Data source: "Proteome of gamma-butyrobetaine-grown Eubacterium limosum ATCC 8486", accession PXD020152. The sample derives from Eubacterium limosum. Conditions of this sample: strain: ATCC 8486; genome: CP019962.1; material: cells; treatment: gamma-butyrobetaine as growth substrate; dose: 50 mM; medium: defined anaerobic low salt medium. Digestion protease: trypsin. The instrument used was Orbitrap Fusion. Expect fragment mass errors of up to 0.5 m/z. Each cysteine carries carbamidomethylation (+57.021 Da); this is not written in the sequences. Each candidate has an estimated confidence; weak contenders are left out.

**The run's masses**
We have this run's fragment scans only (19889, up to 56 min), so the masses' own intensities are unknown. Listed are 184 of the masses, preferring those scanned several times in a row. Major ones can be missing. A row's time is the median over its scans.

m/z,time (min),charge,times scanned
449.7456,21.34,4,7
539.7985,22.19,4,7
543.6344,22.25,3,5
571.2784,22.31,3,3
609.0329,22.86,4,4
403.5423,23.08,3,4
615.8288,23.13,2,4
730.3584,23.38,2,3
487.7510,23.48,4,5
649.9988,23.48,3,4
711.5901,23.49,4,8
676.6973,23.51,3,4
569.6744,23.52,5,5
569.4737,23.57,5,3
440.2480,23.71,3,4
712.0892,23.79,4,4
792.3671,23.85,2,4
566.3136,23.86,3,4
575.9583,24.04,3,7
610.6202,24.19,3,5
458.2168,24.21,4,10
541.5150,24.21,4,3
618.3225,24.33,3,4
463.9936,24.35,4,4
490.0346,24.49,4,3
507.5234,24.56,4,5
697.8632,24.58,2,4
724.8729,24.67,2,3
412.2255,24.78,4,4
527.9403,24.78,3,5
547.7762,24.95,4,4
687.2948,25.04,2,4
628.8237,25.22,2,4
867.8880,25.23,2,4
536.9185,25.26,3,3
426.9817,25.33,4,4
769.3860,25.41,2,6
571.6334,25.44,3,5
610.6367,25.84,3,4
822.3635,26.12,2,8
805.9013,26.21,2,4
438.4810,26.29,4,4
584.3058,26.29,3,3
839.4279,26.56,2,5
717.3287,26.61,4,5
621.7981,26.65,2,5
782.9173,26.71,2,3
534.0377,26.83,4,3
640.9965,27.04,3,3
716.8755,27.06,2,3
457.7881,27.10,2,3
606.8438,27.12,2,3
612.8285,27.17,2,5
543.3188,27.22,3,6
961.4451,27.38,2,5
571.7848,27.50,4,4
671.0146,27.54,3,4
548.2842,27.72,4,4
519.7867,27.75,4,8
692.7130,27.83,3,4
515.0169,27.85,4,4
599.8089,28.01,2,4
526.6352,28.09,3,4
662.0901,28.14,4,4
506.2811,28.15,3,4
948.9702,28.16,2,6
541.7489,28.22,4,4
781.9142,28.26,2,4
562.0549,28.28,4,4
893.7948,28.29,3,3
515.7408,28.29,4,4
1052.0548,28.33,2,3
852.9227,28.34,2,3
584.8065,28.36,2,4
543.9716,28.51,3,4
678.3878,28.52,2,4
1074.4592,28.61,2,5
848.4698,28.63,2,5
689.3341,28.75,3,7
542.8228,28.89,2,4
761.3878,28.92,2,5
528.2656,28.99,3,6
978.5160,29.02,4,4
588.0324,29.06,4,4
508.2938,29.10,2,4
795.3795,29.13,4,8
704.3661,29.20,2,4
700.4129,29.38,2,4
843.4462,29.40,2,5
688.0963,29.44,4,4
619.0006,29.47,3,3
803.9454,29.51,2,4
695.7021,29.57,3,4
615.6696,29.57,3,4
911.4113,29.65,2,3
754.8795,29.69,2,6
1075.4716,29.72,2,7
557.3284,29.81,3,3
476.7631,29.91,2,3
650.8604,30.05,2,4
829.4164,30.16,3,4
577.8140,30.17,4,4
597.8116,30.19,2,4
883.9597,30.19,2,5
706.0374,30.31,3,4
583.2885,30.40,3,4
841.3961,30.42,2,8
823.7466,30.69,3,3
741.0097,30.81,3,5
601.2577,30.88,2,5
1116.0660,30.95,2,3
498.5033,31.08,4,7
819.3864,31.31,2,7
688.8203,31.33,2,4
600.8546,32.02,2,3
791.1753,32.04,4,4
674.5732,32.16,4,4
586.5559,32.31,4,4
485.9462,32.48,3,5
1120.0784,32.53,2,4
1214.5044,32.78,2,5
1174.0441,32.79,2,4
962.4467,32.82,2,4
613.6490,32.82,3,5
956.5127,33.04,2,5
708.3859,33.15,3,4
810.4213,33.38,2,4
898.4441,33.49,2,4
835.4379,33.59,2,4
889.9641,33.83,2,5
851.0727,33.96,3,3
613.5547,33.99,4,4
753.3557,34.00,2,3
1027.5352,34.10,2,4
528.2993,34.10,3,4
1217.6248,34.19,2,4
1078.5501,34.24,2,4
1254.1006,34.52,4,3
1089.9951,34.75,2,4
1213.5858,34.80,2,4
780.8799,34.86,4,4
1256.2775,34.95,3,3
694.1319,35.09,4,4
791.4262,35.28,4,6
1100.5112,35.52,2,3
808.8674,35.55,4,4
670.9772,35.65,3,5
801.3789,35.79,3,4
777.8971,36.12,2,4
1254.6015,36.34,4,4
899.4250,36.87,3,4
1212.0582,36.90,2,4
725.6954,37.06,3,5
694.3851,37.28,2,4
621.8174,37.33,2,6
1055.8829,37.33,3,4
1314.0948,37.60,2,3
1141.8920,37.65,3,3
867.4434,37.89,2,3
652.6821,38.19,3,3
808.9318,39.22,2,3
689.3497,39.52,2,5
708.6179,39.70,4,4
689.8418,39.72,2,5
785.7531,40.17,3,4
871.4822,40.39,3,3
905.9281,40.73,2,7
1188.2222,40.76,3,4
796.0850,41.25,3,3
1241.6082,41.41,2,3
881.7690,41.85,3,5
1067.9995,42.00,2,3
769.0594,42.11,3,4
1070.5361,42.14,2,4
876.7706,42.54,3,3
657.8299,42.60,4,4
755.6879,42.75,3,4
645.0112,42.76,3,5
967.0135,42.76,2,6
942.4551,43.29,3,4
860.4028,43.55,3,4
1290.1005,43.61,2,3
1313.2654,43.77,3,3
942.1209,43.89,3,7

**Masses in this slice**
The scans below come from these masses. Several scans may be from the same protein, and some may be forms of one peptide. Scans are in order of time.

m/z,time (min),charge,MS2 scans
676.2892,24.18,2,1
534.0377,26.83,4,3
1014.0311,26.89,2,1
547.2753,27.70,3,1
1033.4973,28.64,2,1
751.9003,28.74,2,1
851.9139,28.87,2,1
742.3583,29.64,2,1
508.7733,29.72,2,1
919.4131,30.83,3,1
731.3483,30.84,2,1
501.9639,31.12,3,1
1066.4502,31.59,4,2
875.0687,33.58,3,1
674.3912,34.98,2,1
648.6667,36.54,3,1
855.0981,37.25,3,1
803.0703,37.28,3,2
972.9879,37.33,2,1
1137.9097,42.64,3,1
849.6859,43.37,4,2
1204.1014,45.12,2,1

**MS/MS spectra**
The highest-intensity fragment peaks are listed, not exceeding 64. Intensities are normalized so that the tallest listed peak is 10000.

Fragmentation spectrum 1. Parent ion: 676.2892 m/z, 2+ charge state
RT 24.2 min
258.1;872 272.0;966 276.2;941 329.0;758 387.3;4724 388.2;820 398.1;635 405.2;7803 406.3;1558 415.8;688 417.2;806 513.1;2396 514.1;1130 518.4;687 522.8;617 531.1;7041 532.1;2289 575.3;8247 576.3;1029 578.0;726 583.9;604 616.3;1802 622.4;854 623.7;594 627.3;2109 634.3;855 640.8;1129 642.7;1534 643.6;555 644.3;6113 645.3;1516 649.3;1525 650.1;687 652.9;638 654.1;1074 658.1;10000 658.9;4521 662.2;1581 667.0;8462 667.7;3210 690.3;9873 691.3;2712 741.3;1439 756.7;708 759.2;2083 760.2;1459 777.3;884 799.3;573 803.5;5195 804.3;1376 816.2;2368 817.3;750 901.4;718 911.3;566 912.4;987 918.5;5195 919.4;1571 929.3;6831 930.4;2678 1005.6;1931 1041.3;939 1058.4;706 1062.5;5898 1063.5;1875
Rank 1: ECGSDLDGIEEK
Probability correct: 0.99
Identified fragments: y2-H2O at 258.1, b2-H2O at 272.0, y2 at 276.2, b3-H2O at 329.0, y3 at 405.2, y3+i at 406.3, y4 at 518.4, y10-H2O^2 at 522.8, b5-H2O at 531.1, b5-H2O+i at 532.1, y5 at 575.3, y5+i at 576.3, b6 at 662.2, p-H2O^2 at 667.0, y6 at 690.3, y6+i at 691.3, b7-H2O at 759.2, b7 at 777.3, y7 at 803.5, y7+i at 804.3, b8-H2O at 816.2, b8-H2O+i at 817.3, y8-NH3 at 901.4, y8 at 918.5, y8+i at 919.4, b9-H2O at 929.3, b9-H2O+i at 930.4, y9 at 1005.6, b10-H2O at 1058.4, y10 at 1062.5, y10+i at 1063.5

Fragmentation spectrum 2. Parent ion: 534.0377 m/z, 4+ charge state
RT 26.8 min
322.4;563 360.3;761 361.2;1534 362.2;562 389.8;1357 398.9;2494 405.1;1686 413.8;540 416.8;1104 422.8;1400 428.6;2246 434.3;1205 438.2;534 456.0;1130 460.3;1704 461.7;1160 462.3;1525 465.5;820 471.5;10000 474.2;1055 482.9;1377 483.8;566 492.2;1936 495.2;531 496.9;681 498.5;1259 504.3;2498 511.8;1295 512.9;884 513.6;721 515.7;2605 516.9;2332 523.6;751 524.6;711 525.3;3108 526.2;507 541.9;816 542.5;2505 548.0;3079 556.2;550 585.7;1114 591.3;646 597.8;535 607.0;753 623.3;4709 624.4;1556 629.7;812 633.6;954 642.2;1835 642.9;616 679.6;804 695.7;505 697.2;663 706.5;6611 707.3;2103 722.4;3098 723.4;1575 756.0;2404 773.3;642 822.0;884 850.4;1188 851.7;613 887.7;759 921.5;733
Rank 1: PGSIHPHTHFTAQVYVLTK
Probability correct: 0.99
Identified fragments: y3 at 361.2, y4 at 460.3, b13^3 at 471.5, b9^2 at 482.9, b5 at 492.2, y9^2 at 511.8, y14^3 at 548.0, b10^2 at 556.2, b11-H2O^2 at 597.8, y5 at 623.3, y5+i at 624.4, b12^2 at 642.2, b13^2 at 706.5, y6 at 722.4, y6+i at 723.4, b14^2 at 756.0, y7 at 850.4, y8 at 921.5

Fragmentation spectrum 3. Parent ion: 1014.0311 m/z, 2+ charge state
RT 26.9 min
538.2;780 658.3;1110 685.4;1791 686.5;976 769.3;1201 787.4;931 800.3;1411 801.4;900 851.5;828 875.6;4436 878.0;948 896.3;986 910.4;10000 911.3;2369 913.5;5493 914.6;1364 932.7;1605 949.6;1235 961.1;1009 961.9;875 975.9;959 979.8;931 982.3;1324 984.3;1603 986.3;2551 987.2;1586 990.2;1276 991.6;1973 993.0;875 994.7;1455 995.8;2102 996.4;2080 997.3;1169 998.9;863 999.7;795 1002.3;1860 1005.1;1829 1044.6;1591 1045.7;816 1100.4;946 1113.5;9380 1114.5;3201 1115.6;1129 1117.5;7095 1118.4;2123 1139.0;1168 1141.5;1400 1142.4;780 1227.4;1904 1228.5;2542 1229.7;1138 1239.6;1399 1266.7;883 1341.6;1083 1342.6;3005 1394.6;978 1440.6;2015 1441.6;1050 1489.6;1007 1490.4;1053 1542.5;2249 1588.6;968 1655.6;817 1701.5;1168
Rank 1: none found

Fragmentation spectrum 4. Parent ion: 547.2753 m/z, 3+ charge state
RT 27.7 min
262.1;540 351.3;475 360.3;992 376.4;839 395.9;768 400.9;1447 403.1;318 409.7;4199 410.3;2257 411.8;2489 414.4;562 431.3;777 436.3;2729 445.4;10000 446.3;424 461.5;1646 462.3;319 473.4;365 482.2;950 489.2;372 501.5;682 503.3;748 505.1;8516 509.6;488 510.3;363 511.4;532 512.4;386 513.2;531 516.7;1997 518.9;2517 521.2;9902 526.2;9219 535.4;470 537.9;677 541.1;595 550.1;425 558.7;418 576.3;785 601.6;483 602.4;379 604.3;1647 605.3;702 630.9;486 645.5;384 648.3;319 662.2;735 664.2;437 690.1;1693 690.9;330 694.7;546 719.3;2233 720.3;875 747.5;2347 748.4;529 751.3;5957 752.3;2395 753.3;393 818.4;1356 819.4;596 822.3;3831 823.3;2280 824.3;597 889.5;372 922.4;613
Rank 1: RFGTGEAVAFDNIDK
Probability correct: 0.99
Identified fragments: y2 at 262.1, b7^2 at 360.3, y6^2 at 376.4, b8-H2O^2 at 400.9, b8^2 at 409.7, y7^2 at 411.8, b9-H2O^2 at 436.3, b9^2 at 445.4, y8^2 at 461.5, y4 at 489.2, b10^2 at 518.9, b11^2 at 576.3, y5 at 604.3, y5+i at 605.3, b6 at 648.3, b13^2 at 690.1, b7 at 719.3, b7+i at 720.3, b14^2 at 747.5, y6 at 751.3, y6+i at 752.3, b8 at 818.4, b8+i at 819.4, y7 at 822.3, y7+i at 823.3, b9 at 889.5

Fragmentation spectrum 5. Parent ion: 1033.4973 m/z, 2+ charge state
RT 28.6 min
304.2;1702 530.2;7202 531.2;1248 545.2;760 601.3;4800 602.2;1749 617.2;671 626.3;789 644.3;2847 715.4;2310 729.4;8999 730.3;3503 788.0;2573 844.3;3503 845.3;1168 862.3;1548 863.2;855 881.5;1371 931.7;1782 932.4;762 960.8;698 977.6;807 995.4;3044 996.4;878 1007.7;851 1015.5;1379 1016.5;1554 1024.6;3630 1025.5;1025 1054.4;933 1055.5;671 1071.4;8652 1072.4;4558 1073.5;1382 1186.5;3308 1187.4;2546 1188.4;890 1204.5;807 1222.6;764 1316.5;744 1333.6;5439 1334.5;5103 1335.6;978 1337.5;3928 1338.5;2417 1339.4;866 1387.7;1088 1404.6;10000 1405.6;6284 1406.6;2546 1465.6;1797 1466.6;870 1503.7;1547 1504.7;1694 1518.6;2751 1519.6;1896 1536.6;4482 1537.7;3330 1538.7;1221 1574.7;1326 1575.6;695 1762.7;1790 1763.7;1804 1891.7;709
Rank 1: FGTGEAVAFDNIDKAPEER
Probability correct: 0.99
Identified fragments: y2 at 304.2, y4 at 530.2, y4+i at 531.2, b6-H2O at 545.2, y5 at 601.3, y5+i at 602.2, b7-H2O at 644.3, b8-H2O at 715.4, y6 at 729.4, y6+i at 730.3, y14^2 at 788.0, y7 at 844.3, y7+i at 845.3, b9-H2O at 862.3, b9-H2O+i at 863.2, y17^2 at 931.7, b10 at 995.4, b10+i at 996.4, p-H2O^2 at 1024.6, y9-NH3 at 1054.4, y9-NH3+i at 1055.5, y9 at 1071.4, y9+i at 1072.4, y10 at 1186.5, y10+i at 1187.4, b12-H2O at 1204.5, b12 at 1222.6, y11-NH3 at 1316.5, y11 at 1333.6, y11+i at 1334.5, b13 at 1337.5, b13+i at 1338.5, y12 at 1404.6, y12+i at 1405.6, b14 at 1465.6, b14+i at 1466.6, y13 at 1503.7, y13+i at 1504.7, b15-H2O at 1518.6, b15 at 1536.6, b15+i at 1537.7, y14 at 1574.7, y14+i at 1575.6, b17 at 1762.7, b17+i at 1763.7, b18 at 1891.7

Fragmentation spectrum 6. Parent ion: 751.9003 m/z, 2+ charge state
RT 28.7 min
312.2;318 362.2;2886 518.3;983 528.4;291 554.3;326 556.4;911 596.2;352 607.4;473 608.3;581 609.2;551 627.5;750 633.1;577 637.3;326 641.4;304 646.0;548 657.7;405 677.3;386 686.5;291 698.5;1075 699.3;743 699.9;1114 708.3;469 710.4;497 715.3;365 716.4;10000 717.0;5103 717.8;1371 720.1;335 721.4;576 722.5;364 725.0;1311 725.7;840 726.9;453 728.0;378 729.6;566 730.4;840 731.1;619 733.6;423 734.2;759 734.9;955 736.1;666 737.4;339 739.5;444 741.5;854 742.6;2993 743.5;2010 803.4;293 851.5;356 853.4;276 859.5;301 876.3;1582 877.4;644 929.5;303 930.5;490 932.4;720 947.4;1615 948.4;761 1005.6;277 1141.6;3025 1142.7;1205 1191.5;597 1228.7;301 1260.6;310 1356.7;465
Rank 1: VLVMLAENDGVSQK
Probability correct: 0.99
Identified fragments: b3 at 312.2, y3 at 362.2, y5 at 518.3, a5 at 528.4, b5 at 556.4, b6 at 627.5, y12^2 at 646.0, y7-NH3 at 730.4, y8-NH3 at 859.5, y8 at 876.3, y8+i at 877.4, y9-H2O at 929.5, y9-NH3 at 930.5, y9 at 947.4, y9+i at 948.4, b11 at 1141.6, b11+i at 1142.7, y11 at 1191.5, b12 at 1228.7, b13 at 1356.7

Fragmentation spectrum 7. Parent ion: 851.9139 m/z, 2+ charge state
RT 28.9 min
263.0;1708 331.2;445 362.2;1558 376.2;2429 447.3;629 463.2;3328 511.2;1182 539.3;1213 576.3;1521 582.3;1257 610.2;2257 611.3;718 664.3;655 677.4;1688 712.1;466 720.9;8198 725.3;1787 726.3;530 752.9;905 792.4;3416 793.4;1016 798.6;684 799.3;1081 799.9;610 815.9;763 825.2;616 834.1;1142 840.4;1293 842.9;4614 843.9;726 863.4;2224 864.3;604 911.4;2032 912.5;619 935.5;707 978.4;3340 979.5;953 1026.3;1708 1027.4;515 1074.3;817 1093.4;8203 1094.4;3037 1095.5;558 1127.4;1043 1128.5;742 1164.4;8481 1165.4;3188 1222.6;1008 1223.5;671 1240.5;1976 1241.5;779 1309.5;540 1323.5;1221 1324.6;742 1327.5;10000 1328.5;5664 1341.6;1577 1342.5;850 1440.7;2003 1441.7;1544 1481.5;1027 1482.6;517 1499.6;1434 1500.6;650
Rank 1: VYIYADDADTLTSAGK
Probability correct: 0.99
Identified fragments: b2 at 263.0, y4 at 362.2, b3 at 376.2, y5 at 463.2, a4 at 511.2, b4 at 539.3, y6 at 576.3, a5 at 582.3, b5 at 610.2, b5+i at 611.3, y13^2 at 664.3, y7 at 677.4, y14^2 at 720.9, b6 at 725.3, b6+i at 726.3, y8 at 792.4, y8+i at 793.4, b7 at 840.4, p-H2O^2 at 842.9, y9 at 863.4, y9+i at 864.3, b8 at 911.4, b8+i at 912.5, y10 at 978.4, y10+i at 979.5, b9 at 1026.3, b9+i at 1027.4, y11 at 1093.4, y11+i at 1094.4, b10 at 1127.4, b10+i at 1128.5, y12 at 1164.4, y12+i at 1165.4, b11-H2O at 1222.6, b11 at 1240.5, b11+i at 1241.5, y13-H2O at 1309.5, b12-H2O at 1323.5, y13 at 1327.5, y13+i at 1328.5, b12 at 1341.6, b12+i at 1342.5, y14 at 1440.7, y14+i at 1441.7, b14 at 1499.6, b14+i at 1500.6

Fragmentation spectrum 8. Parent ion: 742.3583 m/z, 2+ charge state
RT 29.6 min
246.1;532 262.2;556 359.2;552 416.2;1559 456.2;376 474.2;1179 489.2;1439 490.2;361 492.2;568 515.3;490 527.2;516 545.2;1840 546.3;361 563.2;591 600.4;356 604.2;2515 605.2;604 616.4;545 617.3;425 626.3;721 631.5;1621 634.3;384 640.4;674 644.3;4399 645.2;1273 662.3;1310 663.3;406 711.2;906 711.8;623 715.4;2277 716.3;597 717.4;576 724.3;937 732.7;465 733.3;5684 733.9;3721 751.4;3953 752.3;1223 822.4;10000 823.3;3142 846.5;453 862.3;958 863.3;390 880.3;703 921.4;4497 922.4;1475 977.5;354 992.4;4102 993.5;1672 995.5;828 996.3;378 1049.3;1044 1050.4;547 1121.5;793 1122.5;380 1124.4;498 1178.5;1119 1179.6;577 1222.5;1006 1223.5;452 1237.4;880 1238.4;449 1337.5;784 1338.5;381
Against scan 4, this peptide measures about 156.10 Da lighter. Recurring here: scan 4's y2, y4, y5, y6 and y7. Moved by the same mass: that scan's b6 to 492.2 (b5 here), b7 to 563.2 (b6 here), b8 to 662.3 (b7 here).
Rank 1: FGTGEAVAFDNIDK
Probability correct: 0.99
Identified fragments: y2 at 262.2, b5-H2O at 474.2, y4 at 489.2, y4+i at 490.2, b5 at 492.2, b6-H2O at 545.2, b6-H2O+i at 546.3, b6 at 563.2, y5 at 604.2, y5+i at 605.2, y12-H2O^2 at 631.5, a7 at 634.3, y12^2 at 640.4, b7-H2O at 644.3, b7-H2O+i at 645.2, b7 at 662.3, b7+i at 663.3, b8-H2O at 715.4, y6 at 751.4, y6+i at 752.3, y7 at 822.4, y7+i at 823.3, b9-H2O at 862.3, b9-H2O+i at 863.3, b9 at 880.3, y8 at 921.4, y8+i at 922.4, b10-H2O at 977.5, y9 at 992.4, y9+i at 993.5, b10 at 995.5, b10+i at 996.3, y10 at 1121.5, y10+i at 1122.5, y11 at 1178.5, y11+i at 1179.6, b12 at 1222.5, b12+i at 1223.5, b13 at 1337.5, b13+i at 1338.5

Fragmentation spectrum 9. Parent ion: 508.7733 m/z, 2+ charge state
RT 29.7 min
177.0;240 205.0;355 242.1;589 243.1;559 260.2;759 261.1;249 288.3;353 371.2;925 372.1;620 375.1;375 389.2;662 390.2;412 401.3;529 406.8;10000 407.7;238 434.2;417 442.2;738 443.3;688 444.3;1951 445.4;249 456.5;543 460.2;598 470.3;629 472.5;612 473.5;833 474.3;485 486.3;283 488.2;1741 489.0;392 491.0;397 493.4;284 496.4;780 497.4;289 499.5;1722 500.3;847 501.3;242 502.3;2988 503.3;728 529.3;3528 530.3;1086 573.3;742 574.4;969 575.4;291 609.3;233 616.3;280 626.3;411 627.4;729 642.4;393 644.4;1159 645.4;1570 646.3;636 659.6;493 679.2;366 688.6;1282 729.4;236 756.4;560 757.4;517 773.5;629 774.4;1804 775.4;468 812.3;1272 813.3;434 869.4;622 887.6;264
Rank 1: SGDN(deam)IGALLR
Probability correct: 0.95
Identified fragments: b3-H2O at 242.1, b3 at 260.2, y2 at 288.3, b4 at 375.1, y3 at 401.3, b5-H2O at 470.3, b5 at 488.2, b5+i at 489.0, p-H2O^2 at 499.5, y5 at 529.3, y5+i at 530.3, b7 at 616.3, y6 at 642.4, b8 at 729.4

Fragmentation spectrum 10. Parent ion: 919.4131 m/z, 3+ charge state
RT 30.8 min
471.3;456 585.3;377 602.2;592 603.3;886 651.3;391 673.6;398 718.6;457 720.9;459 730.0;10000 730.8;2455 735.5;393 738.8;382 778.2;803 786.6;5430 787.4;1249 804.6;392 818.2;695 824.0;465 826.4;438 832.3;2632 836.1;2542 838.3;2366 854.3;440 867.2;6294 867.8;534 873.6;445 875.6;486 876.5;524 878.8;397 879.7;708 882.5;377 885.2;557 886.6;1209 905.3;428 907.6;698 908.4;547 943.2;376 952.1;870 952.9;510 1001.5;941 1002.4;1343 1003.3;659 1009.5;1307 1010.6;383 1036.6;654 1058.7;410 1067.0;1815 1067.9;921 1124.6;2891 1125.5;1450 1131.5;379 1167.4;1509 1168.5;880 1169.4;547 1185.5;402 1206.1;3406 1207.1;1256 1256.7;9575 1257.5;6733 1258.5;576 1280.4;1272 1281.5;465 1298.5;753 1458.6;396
Rank 1: LMTYDDDMTVLPGHGENTDIAYER
Probability correct: 0.99
Identified fragments: y5 at 651.3, y13^2 at 730.0, y14^2 at 786.6, b15^2 at 824.0, y15^2 at 836.1, y22^3 at 838.3, b7 at 854.3, y7 at 867.2, y16^2 at 886.6, y17^2 at 952.1, y18^2 at 1009.5, y19^2 at 1067.0, y20^2 at 1124.6, y10 or b10-H2O at 1167.4, b10 at 1185.5, y21^2 at 1206.1, y22^2 at 1256.7, b11-H2O at 1280.4, b11-H2O+i at 1281.5, b11 at 1298.5, y13 at 1458.6

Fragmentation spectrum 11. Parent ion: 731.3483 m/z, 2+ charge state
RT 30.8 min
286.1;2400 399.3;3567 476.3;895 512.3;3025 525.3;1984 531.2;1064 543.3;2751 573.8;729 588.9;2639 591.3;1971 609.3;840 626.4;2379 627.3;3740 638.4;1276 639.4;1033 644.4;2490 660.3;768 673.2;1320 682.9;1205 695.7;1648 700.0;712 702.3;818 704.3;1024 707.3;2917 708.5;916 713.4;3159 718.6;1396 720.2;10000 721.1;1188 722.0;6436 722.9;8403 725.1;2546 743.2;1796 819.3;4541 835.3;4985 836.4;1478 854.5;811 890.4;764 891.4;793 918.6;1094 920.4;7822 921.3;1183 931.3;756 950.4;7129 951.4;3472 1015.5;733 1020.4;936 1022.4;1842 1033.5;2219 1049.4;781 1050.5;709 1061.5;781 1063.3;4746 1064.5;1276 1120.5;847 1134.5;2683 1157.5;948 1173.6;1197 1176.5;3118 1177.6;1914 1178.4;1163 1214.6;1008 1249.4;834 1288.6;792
Rank 1: DAVIIDPGFEDDR
Probability correct: 0.90
Identified fragments: b3 at 286.1, b4 at 399.3, b5 at 512.3, y10^2 at 588.9, b6-H2O at 609.3, b6 at 627.3, y11^2 at 638.4, p-H2O^2 at 722.0, y7 at 835.3, y7+i at 836.4, y8 at 950.4, y8+i at 951.4, y9 at 1063.3, y9+i at 1064.5, y10 at 1176.5, y10+i at 1177.6

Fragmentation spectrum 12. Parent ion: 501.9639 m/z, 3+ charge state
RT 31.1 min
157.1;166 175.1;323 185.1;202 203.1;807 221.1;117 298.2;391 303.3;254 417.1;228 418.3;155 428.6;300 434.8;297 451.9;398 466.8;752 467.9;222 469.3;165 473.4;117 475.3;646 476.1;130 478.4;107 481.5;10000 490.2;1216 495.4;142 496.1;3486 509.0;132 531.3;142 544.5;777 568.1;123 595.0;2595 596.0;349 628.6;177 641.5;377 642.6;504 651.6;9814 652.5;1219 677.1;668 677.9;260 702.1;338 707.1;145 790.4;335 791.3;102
Rank 1: TTLTAAITTVLN(deam)KR
Probability correct: 0.98
Identified fragments: b2-H2O at 185.1, b2 at 203.1, b3-H2O at 298.2, y2 at 303.3, b4 at 417.1, y12^3 at 434.8, p-H2O^3 at 496.1, y11^2 at 595.0, y12-H2O^2 at 642.6, y12^2 at 651.6, y13^2 at 702.1

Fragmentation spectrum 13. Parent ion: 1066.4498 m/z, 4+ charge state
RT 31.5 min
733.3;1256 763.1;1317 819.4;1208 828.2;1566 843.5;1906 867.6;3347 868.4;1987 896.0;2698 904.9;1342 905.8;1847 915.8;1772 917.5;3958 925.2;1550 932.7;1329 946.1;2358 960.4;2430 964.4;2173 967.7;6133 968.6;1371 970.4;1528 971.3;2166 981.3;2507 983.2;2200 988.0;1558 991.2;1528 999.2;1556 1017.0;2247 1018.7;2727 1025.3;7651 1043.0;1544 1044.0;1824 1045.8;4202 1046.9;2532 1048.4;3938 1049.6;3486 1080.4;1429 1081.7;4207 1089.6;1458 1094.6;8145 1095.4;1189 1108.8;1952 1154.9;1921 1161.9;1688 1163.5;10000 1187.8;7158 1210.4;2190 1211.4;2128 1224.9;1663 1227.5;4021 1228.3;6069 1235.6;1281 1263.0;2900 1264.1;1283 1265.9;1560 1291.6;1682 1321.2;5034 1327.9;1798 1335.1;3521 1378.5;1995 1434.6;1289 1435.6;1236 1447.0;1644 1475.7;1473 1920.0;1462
Rank 1: not identified

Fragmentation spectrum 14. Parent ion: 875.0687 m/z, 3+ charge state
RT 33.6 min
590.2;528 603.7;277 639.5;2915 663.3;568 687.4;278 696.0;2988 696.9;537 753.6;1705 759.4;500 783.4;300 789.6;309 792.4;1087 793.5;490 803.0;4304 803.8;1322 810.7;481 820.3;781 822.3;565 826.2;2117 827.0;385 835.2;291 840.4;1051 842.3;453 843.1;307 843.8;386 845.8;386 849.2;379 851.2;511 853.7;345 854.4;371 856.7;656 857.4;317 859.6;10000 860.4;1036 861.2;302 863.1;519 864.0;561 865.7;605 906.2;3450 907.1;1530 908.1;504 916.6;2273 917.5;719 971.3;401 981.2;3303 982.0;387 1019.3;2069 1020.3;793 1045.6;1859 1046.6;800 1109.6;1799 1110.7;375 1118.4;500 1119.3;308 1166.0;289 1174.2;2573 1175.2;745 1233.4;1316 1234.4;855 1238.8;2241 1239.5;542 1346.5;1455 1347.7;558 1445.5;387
Rank 1: HPEAEEEDKIVLDVLNEEQEEE
Probability correct: 0.99
Identified fragments: b11^2 at 639.5, y5 at 663.3, b12^2 at 696.0, b13^2 at 753.6, y6 at 792.4, y6+i at 793.5, b14^2 at 803.0, b7 at 822.3, b21^3 at 826.2, y14^2 at 843.8, b15^2 at 859.6, y7 at 906.2, y7+i at 907.1, b16^2 at 916.6, b17^2 at 981.2, y8 at 1019.3, y8+i at 1020.3, b18^2 at 1045.6, b19^2 at 1109.6, y9 at 1118.4, y9+i at 1119.3, b20^2 at 1174.2, y10 at 1233.4, y10+i at 1234.4, b21^2 at 1238.8, y11 at 1346.5, y11+i at 1347.7, y12 at 1445.5

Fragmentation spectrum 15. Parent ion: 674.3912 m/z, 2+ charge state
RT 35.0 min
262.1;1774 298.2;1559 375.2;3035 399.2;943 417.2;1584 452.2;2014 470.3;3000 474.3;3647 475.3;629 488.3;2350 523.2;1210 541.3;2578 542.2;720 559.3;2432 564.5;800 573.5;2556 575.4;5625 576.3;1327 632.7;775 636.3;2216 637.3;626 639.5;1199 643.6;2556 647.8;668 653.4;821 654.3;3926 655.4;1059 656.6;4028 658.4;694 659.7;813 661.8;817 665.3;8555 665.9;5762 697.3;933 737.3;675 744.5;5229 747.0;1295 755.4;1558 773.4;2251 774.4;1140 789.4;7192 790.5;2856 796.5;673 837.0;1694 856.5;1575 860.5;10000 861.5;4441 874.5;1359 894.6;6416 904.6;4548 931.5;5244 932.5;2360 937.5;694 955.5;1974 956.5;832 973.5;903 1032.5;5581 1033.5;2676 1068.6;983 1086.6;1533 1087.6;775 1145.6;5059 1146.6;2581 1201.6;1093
Rank 1: TTLTAAITTVLN(deam)K
Probability correct: 0.99
Identified fragments: y2 at 262.1, b3-H2O at 298.2, y3 at 375.2, b4-H2O at 399.2, b4 at 417.2, b5-H2O at 470.3, y4 at 474.3, y4+i at 475.3, b5 at 488.3, b6-H2O at 541.3, b6-H2O+i at 542.2, b6 at 559.3, y11-H2O^2 at 564.5, y11^2 at 573.5, y5 at 575.4, y5+i at 576.3, b7-H2O at 654.3, b7-H2O+i at 655.4, y6-H2O at 658.4, p-H2O^2 at 665.3, b8-H2O at 755.4, b8 at 773.4, b8+i at 774.4, y7 at 789.4, y7+i at 790.5, b9-H2O at 856.5, y8 at 860.5, y8+i at 861.5, b9 at 874.5, y9 at 931.5, y9+i at 932.5, b10-H2O at 955.5, b10-H2O+i at 956.5, b10 at 973.5, y10 at 1032.5, y10+i at 1033.5, b11-H2O at 1068.6, b11 at 1086.6, b11+i at 1087.6, y11 at 1145.6, y11+i at 1146.6, b12 at 1201.6

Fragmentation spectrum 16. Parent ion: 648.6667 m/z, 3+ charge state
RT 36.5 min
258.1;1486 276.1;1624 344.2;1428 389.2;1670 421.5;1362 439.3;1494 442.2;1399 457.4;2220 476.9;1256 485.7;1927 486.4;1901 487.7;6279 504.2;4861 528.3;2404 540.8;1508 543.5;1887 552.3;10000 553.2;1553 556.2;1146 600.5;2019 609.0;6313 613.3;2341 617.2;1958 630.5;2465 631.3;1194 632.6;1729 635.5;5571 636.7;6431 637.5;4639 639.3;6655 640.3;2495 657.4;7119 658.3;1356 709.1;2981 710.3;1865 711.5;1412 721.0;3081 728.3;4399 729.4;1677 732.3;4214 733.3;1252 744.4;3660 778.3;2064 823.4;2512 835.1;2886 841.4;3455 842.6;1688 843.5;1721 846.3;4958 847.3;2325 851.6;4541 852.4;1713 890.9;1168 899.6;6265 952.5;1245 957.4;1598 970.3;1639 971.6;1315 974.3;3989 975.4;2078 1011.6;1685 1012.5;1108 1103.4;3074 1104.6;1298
Rank 1: LETIAEALEQNDLDLEK
Probability correct: 0.99
Identified fragments: y2 at 276.1, b3 at 344.2, y3 at 389.2, b8^2 at 421.5, b9-H2O^2 at 476.9, b9^2 at 485.7, y8^2 at 487.7, y4 at 504.2, b5 at 528.3, b10-H2O^2 at 540.8, y9^2 at 552.3, y10^2 at 609.0, y5 at 617.2, b6-H2O at 639.3, b6-H2O+i at 640.3, b6 at 657.4, b6+i at 658.3, y12^2 at 709.1, b13^2 at 721.0, b7 at 728.3, b7+i at 729.4, y6 at 732.3, y6+i at 733.3, y13^2 at 744.4, b14^2 at 778.3, b8-H2O at 823.4, b15^2 at 835.1, b8 at 841.4, b8+i at 842.6, y7 at 846.3, y7+i at 847.3, y15^2 at 851.6, b16^2 at 899.6, y8-NH3 at 957.4, y8 at 974.3, y8+i at 975.4, y9 at 1103.4, y9+i at 1104.6

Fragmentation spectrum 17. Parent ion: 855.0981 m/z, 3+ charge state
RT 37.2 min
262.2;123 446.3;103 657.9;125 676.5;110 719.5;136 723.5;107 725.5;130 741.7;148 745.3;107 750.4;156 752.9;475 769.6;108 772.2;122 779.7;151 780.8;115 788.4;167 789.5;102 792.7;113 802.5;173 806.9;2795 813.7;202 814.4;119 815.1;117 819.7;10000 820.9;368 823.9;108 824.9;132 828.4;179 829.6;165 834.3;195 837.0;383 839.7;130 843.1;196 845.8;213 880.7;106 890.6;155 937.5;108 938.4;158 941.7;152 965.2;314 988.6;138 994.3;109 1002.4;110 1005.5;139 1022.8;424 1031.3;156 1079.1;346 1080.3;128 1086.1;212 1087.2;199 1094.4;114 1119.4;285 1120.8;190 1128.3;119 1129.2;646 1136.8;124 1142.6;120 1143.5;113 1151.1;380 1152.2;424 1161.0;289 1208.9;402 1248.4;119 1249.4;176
Rank 1: IKPMVGDFVEVVENDSDELAIDK via the M+1 peak
Probability correct: 0.99
Identified fragments: b15^2 at 837.0, y10 at 1119.4, b21^2 at 1151.1, y21-H2O^2 at 1152.2, y21^2 at 1161.0, b22^2 at 1208.9

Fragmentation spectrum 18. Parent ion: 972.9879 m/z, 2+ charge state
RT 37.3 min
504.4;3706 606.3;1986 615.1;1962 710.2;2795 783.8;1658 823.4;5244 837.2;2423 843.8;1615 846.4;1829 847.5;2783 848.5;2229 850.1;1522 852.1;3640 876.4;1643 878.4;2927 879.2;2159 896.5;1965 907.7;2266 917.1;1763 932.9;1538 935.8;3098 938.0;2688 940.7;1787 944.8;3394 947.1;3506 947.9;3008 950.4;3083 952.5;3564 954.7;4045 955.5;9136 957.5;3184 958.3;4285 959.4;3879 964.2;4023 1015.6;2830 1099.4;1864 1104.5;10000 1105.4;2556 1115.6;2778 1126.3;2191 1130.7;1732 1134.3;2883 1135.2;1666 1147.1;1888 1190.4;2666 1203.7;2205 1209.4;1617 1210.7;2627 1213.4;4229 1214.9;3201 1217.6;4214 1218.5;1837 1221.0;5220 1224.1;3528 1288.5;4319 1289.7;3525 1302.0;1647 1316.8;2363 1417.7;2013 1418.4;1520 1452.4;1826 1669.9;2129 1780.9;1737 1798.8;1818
Relative to scan 16, this peptide measures about 0.98 Da heavier. The peaks in common include scan 16's y4, y7 and y15^2.
Rank 1: LETIAEALEQ(deam)NDLDLEK
Probability correct: 0.50
Other candidates: LETIAEALEQN(deam)DLDLEK (prob. 0.45)
The doubt is over which residue is modified.
Identified fragments (first sequence): y4 at 504.4, b7-H2O at 710.2, b8-H2O at 823.4, y7 at 846.4, y15^2 at 852.1, b9-H2O at 952.5, p-H2O^2 at 964.2, b10 at 1099.4, y9 at 1104.5, y9+i at 1105.4, b11 at 1213.4, y10 at 1217.6, y10+i at 1218.5, y11 at 1288.5, y11+i at 1289.7, y12 at 1417.7, b15 at 1669.9, b16-H2O at 1780.9, b16 at 1798.8

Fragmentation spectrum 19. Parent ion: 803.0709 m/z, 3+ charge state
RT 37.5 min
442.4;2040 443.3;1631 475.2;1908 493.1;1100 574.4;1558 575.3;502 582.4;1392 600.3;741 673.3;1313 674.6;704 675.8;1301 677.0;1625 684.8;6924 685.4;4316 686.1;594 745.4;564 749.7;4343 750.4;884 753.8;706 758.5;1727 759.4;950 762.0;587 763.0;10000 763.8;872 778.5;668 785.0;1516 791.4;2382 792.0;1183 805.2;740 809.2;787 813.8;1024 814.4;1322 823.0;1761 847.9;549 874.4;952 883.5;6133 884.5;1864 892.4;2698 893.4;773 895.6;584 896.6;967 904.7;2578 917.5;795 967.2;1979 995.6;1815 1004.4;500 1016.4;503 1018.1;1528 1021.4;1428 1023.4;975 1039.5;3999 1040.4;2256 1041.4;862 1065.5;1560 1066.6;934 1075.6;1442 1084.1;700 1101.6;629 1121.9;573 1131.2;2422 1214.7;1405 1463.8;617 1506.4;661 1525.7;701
Rank 1: ELLDEYEFPGDDTPIVVGSALK
Probability correct: 0.90
Identified fragments: y9^2 at 442.4, y5 at 475.2, y10^2 at 493.1, y6 at 574.4, y6+i at 575.3, b5 at 600.3, y7 at 673.3, y14^2 at 684.8, b6-H2O at 745.4, y15-H2O^2 at 749.7, b13-H2O^2 at 753.8, y15^2 at 758.5, b13^2 at 763.0, y16^2 at 823.0, b7-H2O at 874.4, y9 at 883.5, y9+i at 884.5, b7 at 892.4, b7+i at 893.4, y17-H2O^2 at 895.6, y17^2 at 904.7, b16^2 at 917.5, b17^2 at 967.2, b18^2 at 995.6, b8-H2O at 1021.4, b8 at 1039.5, b8+i at 1040.4, b20-H2O^2 at 1065.5, b21-H2O^2 at 1121.9, b21^2 at 1131.2, y12 at 1214.7

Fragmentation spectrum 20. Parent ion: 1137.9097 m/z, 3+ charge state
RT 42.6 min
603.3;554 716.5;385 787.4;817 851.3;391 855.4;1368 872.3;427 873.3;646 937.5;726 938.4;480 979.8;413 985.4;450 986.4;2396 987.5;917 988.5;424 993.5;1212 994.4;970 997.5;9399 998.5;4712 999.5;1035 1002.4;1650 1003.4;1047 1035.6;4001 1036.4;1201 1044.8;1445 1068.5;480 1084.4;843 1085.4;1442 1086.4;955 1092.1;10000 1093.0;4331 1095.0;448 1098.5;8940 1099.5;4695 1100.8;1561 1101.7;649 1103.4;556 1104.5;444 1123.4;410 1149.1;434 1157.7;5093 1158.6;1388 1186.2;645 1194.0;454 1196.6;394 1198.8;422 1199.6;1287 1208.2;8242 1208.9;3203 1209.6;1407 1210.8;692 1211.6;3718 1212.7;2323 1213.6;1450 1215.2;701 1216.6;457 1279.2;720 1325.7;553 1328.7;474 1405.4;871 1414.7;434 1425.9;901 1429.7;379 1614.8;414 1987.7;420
Rank 1: LPEGVEMVMPGDNVEM(ox)EITLITPIAIEEGLR
Probability correct: 0.80
Other candidates: LPEGVEMVM(ox)PGDNVEMEITLITPIAIEEGLR (prob. 0.10)
The doubt is over which residue is modified.
Identified fragments (first sequence): y5 at 603.3, y6 at 716.5, y7 at 787.4, b8 at 855.4, b17^2 at 937.5, b9 at 986.4, b9+i at 987.5, y9 at 997.5, y9+i at 998.5, b19-H2O^2 at 1035.6, b19^2 at 1044.8, b20-H2O^2 at 1092.1, y10 at 1098.5, y10+i at 1099.5, b20^2 at 1100.8, b21^2 at 1157.7, b22^2 at 1208.2, y11 at 1211.6, y11+i at 1212.7, y23^2 at 1279.2, y24^2 at 1328.7, b26^2 at 1405.4, y13 at 1425.9

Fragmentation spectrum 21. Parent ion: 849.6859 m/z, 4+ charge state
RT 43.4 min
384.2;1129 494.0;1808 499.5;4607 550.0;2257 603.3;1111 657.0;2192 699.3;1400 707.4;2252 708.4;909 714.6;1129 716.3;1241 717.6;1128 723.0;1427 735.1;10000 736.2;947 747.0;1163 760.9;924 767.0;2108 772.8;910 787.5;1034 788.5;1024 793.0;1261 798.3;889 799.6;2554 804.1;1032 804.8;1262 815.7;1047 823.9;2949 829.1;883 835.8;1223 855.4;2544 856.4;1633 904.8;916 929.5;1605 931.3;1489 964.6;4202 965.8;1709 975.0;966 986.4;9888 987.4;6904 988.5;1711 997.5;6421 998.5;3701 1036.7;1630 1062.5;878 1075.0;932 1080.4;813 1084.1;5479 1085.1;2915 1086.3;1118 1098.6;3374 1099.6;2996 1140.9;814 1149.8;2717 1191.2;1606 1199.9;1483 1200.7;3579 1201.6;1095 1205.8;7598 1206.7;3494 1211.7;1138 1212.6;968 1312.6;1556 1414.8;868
Rank 1: LPEGVEMVMPGDNVEMEITLITPIAIEEGLR
Probability correct: 0.90
Identified fragments: y9^2 at 499.5, y10^2 at 550.0, y5 at 603.3, y6-NH3 at 699.3, y6 at 716.3, y7 at 787.5, b15^2 at 799.6, b8 at 855.4, b8+i at 856.4, b17^2 at 929.5, y17^2 at 964.6, b9 at 986.4, b9+i at 987.4, y9 at 997.5, y9+i at 998.5, b19^2 at 1036.7, b20-H2O^2 at 1084.1, y10 at 1098.6, b21^2 at 1149.8, b22-H2O^2 at 1191.2, y22^2 at 1205.8, y11 at 1211.7, y11+i at 1212.6

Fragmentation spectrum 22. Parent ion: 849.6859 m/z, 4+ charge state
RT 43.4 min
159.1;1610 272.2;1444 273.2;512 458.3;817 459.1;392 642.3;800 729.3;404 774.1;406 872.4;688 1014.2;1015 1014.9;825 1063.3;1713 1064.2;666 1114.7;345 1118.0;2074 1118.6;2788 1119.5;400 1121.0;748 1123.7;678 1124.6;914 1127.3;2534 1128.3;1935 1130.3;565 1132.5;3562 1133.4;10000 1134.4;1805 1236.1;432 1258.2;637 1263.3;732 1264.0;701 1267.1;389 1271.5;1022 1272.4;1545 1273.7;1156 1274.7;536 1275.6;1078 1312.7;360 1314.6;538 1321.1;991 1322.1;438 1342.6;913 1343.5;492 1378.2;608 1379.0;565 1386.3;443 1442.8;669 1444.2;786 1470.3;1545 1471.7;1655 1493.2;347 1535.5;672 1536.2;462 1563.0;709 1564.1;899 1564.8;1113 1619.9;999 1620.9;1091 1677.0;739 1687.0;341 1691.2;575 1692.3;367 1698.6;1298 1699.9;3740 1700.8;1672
Rank 1: LPEGVEMVMPGDNVEMEITLITPIAIEEGLR
Probability correct: 0.35
Other candidates: DM(ox)GIVTIKVNGYAQGNVAYEGAIEEHFGLKR (prob. 0.10)
The evidence is split between these peptides.
Identified fragments (first sequence): y18^2 at 1014.2, y23^2 at 1271.5, y24^2 at 1321.1, y25^2 at 1386.3

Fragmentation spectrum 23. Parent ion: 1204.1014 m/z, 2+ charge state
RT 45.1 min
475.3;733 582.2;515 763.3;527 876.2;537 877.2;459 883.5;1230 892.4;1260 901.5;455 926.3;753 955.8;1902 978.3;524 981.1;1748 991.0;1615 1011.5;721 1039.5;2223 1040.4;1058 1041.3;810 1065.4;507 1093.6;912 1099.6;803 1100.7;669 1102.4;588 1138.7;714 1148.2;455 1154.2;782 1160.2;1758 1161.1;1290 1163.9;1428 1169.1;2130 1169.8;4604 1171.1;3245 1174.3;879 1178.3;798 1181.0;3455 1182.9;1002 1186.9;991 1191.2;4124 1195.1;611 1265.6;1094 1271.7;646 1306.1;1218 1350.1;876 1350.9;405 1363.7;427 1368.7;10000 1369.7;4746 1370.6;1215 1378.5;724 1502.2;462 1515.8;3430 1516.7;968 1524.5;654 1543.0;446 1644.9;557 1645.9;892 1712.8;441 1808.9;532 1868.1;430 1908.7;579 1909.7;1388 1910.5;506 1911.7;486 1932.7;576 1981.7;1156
Same neutral mass as scan 19, in a different charge state, but 8 min later. The peaks in common include that scan's b7, b8, y5 and y9.
Rank 1: ELLDEYEFPGDDTPIVVGSALK
Probability correct: 0.90
Identified fragments: y5 at 475.3, b5-H2O at 582.2, b6 at 763.3, y9 at 883.5, b7 at 892.4, a8 at 1011.5, b8 at 1039.5, b8+i at 1040.4, y11 at 1099.6, y11+i at 1100.7, p-H2O^2 at 1195.1, y13 at 1271.7, y14 at 1368.7, y14+i at 1369.7, y15 at 1515.8, y15+i at 1516.7, y16 at 1644.9

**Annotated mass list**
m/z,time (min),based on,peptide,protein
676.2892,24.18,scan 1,ECGSDLDGIEEK,xseB
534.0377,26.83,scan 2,PGSIHPHTHFTAQVYVLTK,tuf
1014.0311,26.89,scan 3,not assigned,-
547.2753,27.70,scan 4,RFGTGEAVAFDNIDK,tuf
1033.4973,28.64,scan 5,FGTGEAVAFDNIDKAPEER,tuf
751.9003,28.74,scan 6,VLVMLAENDGVSQK,HTH marR-type domain-containing protein (A0AAC9QU13)
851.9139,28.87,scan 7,VYIYADDADTLTSAGK,MBL fold metallo-hydrolase (A0AAC9QXJ6)
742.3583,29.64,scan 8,FGTGEAVAFDNIDK,tuf
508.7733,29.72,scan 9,SGDN(deam)IGALLR,tuf
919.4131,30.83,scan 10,LMTYDDDMTVLPGHGENTDIAYER,MBL fold metallo-hydrolase (A0AAC9QXJ6)
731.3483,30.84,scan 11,DAVIIDPGFEDDR,MBL fold metallo-hydrolase (A0AAC9QXJ6)
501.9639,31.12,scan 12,TTLTAAITTVLN(deam)KR,tuf
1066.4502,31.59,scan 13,not assigned,-
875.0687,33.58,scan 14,HPEAEEEDKIVLDVLNEEQEEE,HTH marR-type domain-containing protein (A0AAC9QU13)
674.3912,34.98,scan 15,TTLTAAITTVLN(deam)K,tuf
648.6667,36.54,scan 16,LETIAEALEQNDLDLEK,xseB
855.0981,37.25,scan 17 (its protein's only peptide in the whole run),IKPMVGDFVEVVENDSDELAIDK via the M+1 peak,Small ribosomal subunit biogenesis GTPase RsgA (A0A6N3AEH0) (rests on one peptide)
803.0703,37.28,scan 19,ELLDEYEFPGDDTPIVVGSALK,tuf
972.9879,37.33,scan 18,LETIAEALEQ(deam)NDLDLEK (site uncertain),xseB
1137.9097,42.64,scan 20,LPEGVEMVMPGDNVEM(ox)EITLITPIAIEEGLR (site uncertain),tuf
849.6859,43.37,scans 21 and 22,LPEGVEMVMPGDNVEMEITLITPIAIEEGLR,tuf
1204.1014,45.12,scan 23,ELLDEYEFPGDDTPIVVGSALK,tuf

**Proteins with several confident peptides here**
- Scans 1, 16 and 18: 2 peptides of Exodeoxyribonuclease 7 small subunit (xseB, A0A1H0LVB9). These scans cover residues 13-29 and 43-54 of its 73 residues.
- Scans 2, 4, 5, 8, 9, 12, 15, 19, 20, 21 and 23: 9 peptides of Elongation factor Tu (tuf, A0AAC9QSY0). These scans cover residues 26-58, 157-178, 273-282, 298-316 and 346-376 of its 397 residues. Scan 22 may belong here too.
- Scans 6 and 14: 2 peptides of HTH marR-type domain-containing protein (B2M23_09285, A0AAC9QU13). These scans cover residues 42-55 and 203-224 of its 224 residues.
- Scans 7, 10 and 11: 3 peptides of MBL fold metallo-hydrolase (B2M23_08830, A0AAC9QXJ6). These scans cover residues 25-37, 76-91 and 176-199 of its 208 residues.